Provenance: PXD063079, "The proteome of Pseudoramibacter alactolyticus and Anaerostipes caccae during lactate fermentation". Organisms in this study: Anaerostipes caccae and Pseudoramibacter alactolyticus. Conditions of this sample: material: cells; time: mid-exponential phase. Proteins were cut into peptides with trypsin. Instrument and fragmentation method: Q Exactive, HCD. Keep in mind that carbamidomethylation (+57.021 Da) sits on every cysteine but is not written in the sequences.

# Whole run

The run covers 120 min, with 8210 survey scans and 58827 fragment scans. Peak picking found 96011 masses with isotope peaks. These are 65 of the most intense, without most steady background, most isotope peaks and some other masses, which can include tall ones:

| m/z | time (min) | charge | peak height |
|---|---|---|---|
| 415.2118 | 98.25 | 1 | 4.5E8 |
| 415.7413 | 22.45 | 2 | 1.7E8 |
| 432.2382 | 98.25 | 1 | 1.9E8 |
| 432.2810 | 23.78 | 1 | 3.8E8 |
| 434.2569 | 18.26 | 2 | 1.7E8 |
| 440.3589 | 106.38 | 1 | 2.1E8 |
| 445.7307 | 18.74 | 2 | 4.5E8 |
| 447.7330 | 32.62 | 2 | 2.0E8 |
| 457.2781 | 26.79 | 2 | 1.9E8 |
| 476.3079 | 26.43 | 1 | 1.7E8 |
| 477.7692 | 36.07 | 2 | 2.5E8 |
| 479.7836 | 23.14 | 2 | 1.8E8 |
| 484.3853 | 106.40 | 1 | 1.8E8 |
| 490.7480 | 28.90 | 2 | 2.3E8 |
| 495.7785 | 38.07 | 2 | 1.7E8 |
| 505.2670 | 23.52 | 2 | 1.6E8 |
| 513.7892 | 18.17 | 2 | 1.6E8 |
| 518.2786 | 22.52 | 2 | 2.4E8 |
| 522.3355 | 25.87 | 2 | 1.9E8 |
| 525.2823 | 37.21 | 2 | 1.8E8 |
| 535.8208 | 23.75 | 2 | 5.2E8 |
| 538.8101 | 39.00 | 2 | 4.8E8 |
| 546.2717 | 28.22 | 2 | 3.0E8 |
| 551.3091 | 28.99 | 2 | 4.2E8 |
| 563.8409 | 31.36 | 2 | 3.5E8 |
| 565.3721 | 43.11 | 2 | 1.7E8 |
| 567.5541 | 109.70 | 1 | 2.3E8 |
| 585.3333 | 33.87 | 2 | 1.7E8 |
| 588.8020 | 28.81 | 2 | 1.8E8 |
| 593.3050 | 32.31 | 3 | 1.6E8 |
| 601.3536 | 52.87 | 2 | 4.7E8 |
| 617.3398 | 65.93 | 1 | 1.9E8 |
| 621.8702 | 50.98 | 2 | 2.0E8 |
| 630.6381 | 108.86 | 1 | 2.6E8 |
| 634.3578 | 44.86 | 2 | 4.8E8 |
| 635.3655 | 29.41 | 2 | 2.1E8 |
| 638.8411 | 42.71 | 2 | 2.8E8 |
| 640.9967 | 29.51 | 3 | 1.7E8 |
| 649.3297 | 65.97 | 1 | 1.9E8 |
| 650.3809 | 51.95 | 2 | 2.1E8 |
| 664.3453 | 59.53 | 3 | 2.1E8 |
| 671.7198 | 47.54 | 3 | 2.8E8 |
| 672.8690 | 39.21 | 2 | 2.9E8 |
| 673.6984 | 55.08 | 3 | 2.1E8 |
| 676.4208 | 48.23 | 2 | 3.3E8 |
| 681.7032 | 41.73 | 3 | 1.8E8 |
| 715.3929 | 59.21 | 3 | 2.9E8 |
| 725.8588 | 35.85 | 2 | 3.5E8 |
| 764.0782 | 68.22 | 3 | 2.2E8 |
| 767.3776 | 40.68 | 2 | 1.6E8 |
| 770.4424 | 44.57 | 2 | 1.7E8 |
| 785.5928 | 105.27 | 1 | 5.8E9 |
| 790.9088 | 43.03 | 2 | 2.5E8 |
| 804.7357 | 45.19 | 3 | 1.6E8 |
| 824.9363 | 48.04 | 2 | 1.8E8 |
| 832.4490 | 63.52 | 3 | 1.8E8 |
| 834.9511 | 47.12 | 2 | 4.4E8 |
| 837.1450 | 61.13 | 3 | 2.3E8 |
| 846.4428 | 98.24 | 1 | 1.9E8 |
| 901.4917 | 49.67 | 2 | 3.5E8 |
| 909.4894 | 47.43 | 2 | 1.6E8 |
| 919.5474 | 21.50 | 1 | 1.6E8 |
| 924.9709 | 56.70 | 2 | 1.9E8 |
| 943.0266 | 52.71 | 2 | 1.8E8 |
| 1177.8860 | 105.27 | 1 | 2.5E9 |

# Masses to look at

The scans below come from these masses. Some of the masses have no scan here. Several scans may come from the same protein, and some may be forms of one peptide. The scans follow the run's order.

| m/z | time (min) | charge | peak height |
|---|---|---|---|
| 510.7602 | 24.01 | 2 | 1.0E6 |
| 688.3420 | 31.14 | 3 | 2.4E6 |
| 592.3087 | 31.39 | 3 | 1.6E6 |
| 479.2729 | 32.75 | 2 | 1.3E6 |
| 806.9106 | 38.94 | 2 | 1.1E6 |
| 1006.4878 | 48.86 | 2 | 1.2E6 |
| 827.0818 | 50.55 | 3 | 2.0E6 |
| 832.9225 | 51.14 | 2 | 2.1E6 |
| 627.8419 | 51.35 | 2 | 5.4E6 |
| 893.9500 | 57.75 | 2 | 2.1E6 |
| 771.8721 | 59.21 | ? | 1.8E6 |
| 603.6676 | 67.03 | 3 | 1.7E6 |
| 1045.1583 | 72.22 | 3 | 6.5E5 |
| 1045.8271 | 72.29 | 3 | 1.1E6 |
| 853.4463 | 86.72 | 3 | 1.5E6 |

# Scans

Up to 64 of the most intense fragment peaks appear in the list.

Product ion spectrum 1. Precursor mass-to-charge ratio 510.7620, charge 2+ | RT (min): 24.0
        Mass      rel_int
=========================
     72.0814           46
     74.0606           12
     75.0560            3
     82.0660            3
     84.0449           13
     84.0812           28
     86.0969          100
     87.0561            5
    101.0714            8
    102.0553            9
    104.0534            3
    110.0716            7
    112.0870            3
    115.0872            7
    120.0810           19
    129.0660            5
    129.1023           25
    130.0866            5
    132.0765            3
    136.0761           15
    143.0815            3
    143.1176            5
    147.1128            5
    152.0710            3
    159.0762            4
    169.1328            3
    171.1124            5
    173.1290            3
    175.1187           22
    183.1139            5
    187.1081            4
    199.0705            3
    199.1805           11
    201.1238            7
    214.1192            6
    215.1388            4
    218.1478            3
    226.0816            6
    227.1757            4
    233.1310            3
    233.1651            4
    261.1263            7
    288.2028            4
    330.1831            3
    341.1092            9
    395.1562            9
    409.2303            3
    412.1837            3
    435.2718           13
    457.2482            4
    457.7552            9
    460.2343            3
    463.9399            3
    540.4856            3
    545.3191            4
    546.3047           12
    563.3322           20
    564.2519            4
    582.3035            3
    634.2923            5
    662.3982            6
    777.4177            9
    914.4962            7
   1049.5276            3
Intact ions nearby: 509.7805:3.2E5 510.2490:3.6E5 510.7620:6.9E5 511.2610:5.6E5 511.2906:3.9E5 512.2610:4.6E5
Ion assignments:
86.10,Imm-L/I
72.08,Imm-V
175.12,y1
563.33,y4
120.08,Imm-F
84.04,Imm-E-H2O
435.27,y3
546.30,y4-NH3
102.06,a1
341.11,b3-H2O
777.42,y6
101.07,Imm-Q
226.08,b2-H2O
662.40,y5
87.06,Imm-N
288.20,y2
545.32,y4-H2O
112.09,Imm-R-NH3
Candidates:
#1 ENDVQFIR, 98%
Protein: Glutamine synthetase (glnA, B0M8Z4, Anaerostipes caccae)

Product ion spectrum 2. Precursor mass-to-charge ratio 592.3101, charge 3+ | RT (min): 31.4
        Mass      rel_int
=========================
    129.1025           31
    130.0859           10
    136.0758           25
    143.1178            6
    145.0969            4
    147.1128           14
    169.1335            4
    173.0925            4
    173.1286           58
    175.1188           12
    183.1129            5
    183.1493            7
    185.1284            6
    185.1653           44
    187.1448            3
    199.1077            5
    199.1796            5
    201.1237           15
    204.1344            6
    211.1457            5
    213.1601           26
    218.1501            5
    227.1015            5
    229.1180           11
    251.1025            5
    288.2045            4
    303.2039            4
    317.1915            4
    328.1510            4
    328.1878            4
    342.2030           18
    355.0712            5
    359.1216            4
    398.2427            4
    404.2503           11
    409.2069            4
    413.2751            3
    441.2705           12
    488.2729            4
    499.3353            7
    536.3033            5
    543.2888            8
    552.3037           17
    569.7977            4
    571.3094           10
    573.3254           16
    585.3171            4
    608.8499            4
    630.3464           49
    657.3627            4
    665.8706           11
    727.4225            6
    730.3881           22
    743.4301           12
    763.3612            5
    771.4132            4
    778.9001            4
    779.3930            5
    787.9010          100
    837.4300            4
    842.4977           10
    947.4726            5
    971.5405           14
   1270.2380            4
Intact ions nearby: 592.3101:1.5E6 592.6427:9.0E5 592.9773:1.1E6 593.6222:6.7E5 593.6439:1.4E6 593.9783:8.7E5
Ion assignments:
787.90,y14^2+
173.13,a2
136.08,Imm-Y
730.39,y13^2+
552.30,y10^2+
201.12,b2
175.12,y1
665.87,y12^2+
543.29,y5
183.15,internal IP-CO
183.11,b2-H2O
227.10,internal PE
199.11,internal PE-CO
779.39,y14-NH3^2+
211.15,internal IP
837.43,y15^2+
608.85,y11^2+
317.19,y3
488.27,y8^2+
778.90,y14-H2O^2+
657.36,y12-NH3^2+
359.12,internal DEN
Candidates:
#1 TVDENLGAYRIPEAAR, 99%
Protein: Isoleucine--tRNA ligase (ileS, B0MI19, Anaerostipes caccae)

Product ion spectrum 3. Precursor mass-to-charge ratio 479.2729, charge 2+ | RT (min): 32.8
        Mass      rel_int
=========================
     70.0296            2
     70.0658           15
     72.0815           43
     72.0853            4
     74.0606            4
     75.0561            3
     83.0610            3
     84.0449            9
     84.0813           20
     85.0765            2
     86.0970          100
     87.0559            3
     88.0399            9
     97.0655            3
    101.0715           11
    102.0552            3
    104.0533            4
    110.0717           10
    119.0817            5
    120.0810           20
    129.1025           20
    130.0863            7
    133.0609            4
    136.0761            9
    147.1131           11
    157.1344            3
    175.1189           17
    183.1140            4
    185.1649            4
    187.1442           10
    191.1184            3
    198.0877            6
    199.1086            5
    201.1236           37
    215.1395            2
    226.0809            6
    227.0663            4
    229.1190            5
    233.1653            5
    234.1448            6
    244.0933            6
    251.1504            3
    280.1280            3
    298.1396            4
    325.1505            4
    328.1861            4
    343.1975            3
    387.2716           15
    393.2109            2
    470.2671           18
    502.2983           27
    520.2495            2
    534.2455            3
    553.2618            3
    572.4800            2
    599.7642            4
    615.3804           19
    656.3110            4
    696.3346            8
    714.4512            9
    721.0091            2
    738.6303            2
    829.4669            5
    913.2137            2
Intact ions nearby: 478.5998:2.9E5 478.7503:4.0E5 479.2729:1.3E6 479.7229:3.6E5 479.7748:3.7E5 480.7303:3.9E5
Ion assignments:
86.10,Imm-L/I
72.08,Imm-V
201.12,internal ID-CO
502.30,y4
615.38,y5
470.27,precursor-H2O^2+
175.12,y1
387.27,y3
101.07,a1
714.45,y6
84.04,Imm-Q-NH3
88.04,Imm-D
244.09,b2
226.08,b2-H2O
229.12,internal ID
227.07,b2-NH3
325.15,b3-H2O
328.19,internal DVI
553.26,b5-H2O
Candidates:
#1 QDVIDLVR, 99%
Protein: Glutamine synthetase (glnA, B0M8Z4, Anaerostipes caccae)

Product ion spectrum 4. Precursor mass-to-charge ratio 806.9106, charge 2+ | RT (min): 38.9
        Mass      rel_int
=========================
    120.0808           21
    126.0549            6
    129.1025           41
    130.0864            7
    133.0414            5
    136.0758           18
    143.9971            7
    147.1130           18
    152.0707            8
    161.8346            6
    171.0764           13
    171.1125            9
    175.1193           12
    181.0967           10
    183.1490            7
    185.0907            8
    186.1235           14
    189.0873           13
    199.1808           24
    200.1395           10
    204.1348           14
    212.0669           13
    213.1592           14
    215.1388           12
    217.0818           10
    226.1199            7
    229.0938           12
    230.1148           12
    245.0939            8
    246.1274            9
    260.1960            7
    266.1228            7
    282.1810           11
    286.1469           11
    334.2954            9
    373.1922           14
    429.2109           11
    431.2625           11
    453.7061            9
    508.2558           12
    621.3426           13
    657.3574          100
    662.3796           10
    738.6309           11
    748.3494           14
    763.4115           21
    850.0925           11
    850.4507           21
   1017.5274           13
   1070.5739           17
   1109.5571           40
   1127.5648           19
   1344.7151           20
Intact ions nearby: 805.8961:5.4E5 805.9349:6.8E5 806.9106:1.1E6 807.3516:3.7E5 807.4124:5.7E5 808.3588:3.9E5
Ion assignments:
657.36,y6
129.10,y1-H2O
147.11,y1
1070.57,y9
186.12,y2-H2O
204.13,y2
212.07,b2-NH3
229.09,b2
431.26,y4
429.21,internal NNTV
130.09,y1-NH3
Candidates:
#1 NNNTVNWIPENIGK, 90%
Protein: Isoleucine--tRNA ligase (ileS, B0MI19, Anaerostipes caccae)

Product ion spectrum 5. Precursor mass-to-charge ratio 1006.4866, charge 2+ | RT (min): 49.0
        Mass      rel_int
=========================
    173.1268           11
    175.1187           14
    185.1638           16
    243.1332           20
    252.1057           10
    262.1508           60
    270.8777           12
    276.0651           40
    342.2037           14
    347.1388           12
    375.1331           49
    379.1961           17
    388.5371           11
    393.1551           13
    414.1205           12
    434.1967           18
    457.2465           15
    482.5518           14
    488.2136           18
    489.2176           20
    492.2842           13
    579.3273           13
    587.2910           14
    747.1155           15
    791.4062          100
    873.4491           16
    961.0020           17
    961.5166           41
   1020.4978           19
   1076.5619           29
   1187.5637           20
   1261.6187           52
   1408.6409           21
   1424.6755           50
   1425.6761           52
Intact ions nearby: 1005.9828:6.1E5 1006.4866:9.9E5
Ion assignments:
791.41,y7
262.15,y2
1425.68,y13 M+1
1261.62,y12
1424.68,y13
375.13,internal VCD
961.52,y9
276.07,internal CD
1187.56,y11-NH3
488.21,b4
434.20,y4
185.16,a2
175.12,y1
587.29,b5
Candidates:
#1 LVCDVYGQDGLPFIGDSR with an M+1 precursor, 90%
Protein: Glutamine synthetase (glnA, B0M8Z4, Anaerostipes caccae)

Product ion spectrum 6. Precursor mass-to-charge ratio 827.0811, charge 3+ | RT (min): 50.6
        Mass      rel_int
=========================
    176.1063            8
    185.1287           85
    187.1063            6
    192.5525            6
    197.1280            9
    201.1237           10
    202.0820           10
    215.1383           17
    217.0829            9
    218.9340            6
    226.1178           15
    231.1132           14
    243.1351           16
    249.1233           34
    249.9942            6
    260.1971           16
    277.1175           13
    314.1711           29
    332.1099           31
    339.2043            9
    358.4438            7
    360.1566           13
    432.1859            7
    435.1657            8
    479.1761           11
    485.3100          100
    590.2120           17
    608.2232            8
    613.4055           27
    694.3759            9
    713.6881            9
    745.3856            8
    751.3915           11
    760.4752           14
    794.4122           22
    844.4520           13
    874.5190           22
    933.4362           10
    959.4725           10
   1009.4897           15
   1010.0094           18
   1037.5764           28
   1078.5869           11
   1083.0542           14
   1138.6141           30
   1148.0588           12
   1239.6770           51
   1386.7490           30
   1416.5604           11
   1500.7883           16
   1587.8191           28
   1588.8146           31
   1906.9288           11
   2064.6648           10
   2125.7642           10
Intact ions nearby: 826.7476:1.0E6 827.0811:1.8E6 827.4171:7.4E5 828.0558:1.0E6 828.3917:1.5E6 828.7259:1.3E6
Ion assignments:
485.31,y4
185.13,b2
1239.68,y10
249.12,internal FT
332.11,internal TDD
1588.81,y13 M+1
1386.75,y11
1138.61,y9
314.17,b3
1037.58,y8
1587.82,y13
613.41,y5
794.41,y13^2+
874.52,y7
215.14,internal IE-CO
260.20,y2
1500.79,y12
243.14,internal IE
1009.49,y17^2+
226.12,internal PQ
760.48,y6
231.11,internal FT-H2O
277.12,internal EF
479.18,internal FTDD
202.08,internal SN
217.08,internal TD
339.20,internal PQL
187.11,internal VS
Candidates:
#1 AIEFTDDVSNFTTYNFKPQLK with an M+1 precursor, 99%
Protein: Isoleucine--tRNA ligase (ileS, B0MI19, Anaerostipes caccae)

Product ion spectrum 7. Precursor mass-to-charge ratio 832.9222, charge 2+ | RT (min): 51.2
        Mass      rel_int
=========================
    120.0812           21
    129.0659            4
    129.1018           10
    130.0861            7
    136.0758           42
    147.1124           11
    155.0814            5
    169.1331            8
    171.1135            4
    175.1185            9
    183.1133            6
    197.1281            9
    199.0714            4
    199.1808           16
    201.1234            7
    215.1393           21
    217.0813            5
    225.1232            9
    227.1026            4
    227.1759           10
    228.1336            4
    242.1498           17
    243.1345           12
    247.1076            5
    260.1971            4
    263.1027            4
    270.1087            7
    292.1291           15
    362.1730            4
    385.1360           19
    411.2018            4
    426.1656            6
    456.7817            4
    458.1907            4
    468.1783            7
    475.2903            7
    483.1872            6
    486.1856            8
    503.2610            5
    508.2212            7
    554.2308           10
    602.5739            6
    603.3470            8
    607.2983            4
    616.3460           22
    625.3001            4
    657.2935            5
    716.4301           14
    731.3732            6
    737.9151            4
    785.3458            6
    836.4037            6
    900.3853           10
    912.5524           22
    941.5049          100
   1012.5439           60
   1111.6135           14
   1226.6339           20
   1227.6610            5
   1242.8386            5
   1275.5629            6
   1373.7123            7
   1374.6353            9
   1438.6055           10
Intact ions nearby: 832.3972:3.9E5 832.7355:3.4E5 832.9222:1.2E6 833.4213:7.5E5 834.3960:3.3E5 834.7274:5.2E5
Ion assignments:
941.50,y9
1012.54,y10
136.08,Imm-Y
616.35,y6
120.08,Imm-F
1226.63,y12
292.13,b3
1111.61,y11
554.23,b5
175.12,y1
1373.71,y13
731.37,y7
426.17,internal YFD
483.19,internal GYFD
503.26,y5
129.07,b2
263.10,internal FD
362.17,internal FDV
171.11,internal VA
Candidates:
#1 AGYFDVAPLDLGEAAR, 99%
Protein: Glutamine synthetase (glnA, B0M8Z4, Anaerostipes caccae)

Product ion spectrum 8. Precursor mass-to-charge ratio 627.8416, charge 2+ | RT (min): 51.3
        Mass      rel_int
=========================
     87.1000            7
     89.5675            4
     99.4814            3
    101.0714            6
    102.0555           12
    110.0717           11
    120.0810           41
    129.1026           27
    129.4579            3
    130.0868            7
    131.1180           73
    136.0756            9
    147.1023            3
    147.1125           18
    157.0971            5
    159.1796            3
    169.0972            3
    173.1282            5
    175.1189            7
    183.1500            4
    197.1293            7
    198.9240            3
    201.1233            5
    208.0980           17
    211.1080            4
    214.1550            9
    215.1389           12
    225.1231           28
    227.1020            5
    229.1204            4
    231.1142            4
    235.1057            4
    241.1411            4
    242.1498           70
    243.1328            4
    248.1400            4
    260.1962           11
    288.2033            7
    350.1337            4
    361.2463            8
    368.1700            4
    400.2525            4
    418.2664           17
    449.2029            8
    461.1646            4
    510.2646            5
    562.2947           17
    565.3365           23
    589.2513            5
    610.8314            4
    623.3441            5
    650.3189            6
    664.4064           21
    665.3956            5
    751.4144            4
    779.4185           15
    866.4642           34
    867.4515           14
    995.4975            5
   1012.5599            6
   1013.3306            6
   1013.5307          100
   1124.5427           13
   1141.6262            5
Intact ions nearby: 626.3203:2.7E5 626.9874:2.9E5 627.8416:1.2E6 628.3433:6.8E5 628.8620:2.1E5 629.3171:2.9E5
Ion assignments:
1013.53,y9
242.15,b2
120.08,Imm-F
866.46,y8
225.12,b2-NH3
129.10,y1-H2O
565.34,y5
664.41,y6
147.11,y1
562.29,y10-H2O^2+
418.27,y4
779.42,y7
1124.54,y10-NH3
215.14,internal TL
260.20,y2
214.16,a2
449.20,internal FSDV
361.25,y3
130.09,y1-NH3
197.13,internal TL-H2O
101.07,Imm-Q
995.50,b9
350.13,internal FSD
400.25,y4-H2O
235.11,internal FS
Candidates:
#1 LQFSDVFGTLK, 99%
Protein: Glutamine synthetase (glnA, B0M8Z4, Anaerostipes caccae)

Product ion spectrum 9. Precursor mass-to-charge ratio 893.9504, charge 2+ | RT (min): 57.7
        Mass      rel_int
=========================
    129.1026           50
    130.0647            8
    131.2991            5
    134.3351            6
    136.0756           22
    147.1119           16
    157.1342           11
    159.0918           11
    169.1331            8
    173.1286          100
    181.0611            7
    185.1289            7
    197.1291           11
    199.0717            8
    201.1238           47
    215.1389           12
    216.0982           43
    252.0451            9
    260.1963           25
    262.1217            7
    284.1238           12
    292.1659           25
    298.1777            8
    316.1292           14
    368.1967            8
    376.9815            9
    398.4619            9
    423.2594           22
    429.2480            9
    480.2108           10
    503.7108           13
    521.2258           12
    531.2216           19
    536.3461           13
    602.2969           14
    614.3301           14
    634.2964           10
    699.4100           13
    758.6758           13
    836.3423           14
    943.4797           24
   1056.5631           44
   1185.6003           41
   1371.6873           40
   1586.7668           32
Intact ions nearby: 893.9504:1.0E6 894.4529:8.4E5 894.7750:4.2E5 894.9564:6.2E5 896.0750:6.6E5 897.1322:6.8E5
Ion assignments:
173.13,a2
201.12,b2
1056.56,y8
216.10,internal SQ
1185.60,y9
1371.69,y10
1586.77,y12
292.17,internal YK
260.20,y2
943.48,y7
136.08,Imm-Y
423.26,y3
531.22,internal SQWE
602.30,b5
316.13,internal WE
699.41,y5
536.35,y4
521.23,internal IDEY
159.09,Imm-W
Candidates:
#1 TVSQWEIDEYLYKI, 99%
Protein: Glutamine synthetase (glnA, B0M8Z4, Anaerostipes caccae)

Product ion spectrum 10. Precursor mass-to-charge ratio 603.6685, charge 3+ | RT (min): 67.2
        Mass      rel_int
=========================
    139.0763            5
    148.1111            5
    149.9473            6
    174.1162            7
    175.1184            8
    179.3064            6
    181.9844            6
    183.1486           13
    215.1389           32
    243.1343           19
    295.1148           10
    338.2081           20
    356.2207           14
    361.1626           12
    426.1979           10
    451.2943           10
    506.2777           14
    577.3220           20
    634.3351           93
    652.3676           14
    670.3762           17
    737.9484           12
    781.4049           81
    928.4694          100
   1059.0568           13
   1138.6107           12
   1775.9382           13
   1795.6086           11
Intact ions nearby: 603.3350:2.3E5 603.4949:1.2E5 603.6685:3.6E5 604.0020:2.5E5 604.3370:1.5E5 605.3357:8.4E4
Ion assignments: none
Candidates: unidentified

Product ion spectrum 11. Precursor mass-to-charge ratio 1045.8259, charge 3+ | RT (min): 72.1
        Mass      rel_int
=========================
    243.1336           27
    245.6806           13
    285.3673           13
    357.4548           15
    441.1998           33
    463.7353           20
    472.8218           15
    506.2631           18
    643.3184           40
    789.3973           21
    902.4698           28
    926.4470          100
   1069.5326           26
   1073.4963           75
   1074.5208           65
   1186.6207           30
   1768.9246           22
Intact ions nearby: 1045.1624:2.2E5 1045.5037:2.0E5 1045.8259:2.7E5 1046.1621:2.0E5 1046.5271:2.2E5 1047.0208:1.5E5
Ion assignments:
926.45,y8
1073.50,y9
643.32,y6
441.20,b4-H2O
1186.62,y10
243.13,b2
463.74,y8^2+
506.26,y5
Candidates:
#1 IEESDM(ox)YLYPDLDSFLIFPWHSQSGK with an M+2 precursor, 50%
#2 IEESDMYLYP(ox)DLDSFLIFPWHSQSGK with an M+2 precursor, 10%
These differ only in where the modification sits.
Protein: Glutamine synthetase (glnA, B0M8Z4, Anaerostipes caccae), if the peptide is right

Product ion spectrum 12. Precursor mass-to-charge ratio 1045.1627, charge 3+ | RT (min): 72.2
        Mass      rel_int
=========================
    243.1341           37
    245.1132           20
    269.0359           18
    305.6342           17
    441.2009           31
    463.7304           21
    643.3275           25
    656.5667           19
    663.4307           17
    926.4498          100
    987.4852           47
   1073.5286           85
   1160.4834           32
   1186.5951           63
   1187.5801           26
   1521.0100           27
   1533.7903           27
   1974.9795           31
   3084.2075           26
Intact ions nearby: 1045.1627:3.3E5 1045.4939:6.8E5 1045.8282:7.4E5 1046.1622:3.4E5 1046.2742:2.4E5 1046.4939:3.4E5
Ion assignments:
926.45,y8
1073.53,y9
1186.60,y10
987.49,y17^2+
243.13,b2
1160.48,b9
441.20,b4-H2O
1533.79,y13
643.33,y6
463.73,y8^2+
Candidates:
#1 IEESDM(ox)YLYPDLDSFLIFPWHSQSGK, 90%
Protein: Glutamine synthetase (glnA, B0M8Z4, Anaerostipes caccae)

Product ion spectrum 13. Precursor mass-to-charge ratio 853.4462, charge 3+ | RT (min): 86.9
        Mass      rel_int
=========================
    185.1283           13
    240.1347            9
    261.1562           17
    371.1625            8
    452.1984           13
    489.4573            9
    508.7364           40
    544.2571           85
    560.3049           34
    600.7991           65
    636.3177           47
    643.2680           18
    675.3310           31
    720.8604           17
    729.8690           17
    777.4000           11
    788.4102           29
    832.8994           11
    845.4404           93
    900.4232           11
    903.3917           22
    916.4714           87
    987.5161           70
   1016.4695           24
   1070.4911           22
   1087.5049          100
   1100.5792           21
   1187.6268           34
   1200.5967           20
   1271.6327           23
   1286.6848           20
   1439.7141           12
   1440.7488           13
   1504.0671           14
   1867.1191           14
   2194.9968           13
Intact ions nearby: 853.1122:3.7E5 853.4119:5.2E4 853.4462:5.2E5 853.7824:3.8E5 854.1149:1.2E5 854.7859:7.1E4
Ion assignments:
1087.50,b11
845.44,y8
916.47,y9
987.52,y10
560.30,y5
1187.63,y12
675.33,y6
788.41,y7
1016.47,b10
1271.63,b13
903.39,b9
1070.49,b11-NH3
1100.58,y11
1200.60,b12
1286.68,y13
643.27,b7
261.16,y2
185.13,internal LA
1439.71,b15-H2O
Candidates:
#1 SPDSAANPYLALAVSLAAGIDGLENK with an M+1 precursor, 90%
#2 PSDSAANPYLALAVSLAAGIDGLENK with an M+1 precursor, 10%
Two adjacent residues could be the other way round.
Protein: Glutamine synthetase (glnA, B0M8Z4, Anaerostipes caccae)

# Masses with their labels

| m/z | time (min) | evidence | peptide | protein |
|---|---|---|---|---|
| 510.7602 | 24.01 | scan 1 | ENDVQFIR | glnA |
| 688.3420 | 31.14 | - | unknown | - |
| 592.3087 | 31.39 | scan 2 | TVDENLGAYRIPEAAR | ileS |
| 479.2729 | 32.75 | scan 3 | QDVIDLVR | glnA |
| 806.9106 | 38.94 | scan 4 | NNNTVNWIPENIGK | ileS |
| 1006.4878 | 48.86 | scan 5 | LVCDVYGQDGLPFIGDSR with an M+1 precursor | glnA |
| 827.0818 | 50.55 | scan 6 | AIEFTDDVSNFTTYNFKPQLK with an M+1 precursor | ileS |
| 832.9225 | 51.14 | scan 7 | AGYFDVAPLDLGEAAR | glnA |
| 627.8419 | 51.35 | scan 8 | LQFSDVFGTLK | glnA |
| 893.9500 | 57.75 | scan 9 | TVSQWEIDEYLYKI | glnA |
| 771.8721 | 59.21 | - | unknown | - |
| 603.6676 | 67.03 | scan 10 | unknown | - |
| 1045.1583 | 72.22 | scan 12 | IEESDM(ox)YLYPDLDSFLIFPWHSQSGK | glnA |
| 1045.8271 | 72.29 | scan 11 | IEESDM(ox)YLYPDLDSFLIFPWHSQSGK with an M+2 precursor (uncertain) | glnA, if the peptide is right |
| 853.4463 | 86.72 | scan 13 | SPDSAANPYLALAVSLAAGIDGLENK with an M+1 precursor | glnA |

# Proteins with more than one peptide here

- Scans 1, 3, 5, 7, 8, 9, 12 and 13: 8 peptides of Glutamine synthetase (glnA, B0M8Z4, Anaerostipes caccae). These scans cover residues 26-52, 82-107, 111-128, 172-187, 354-379 and 449-462 of its 462 residues. Scan 11 may belong here too.
- Scans 2, 4 and 6: 3 peptides of Isoleucine--tRNA ligase (ileS, B0MI19, Anaerostipes caccae). These scans cover residues 416-429, 688-703 and 851-871 of its 1038 residues.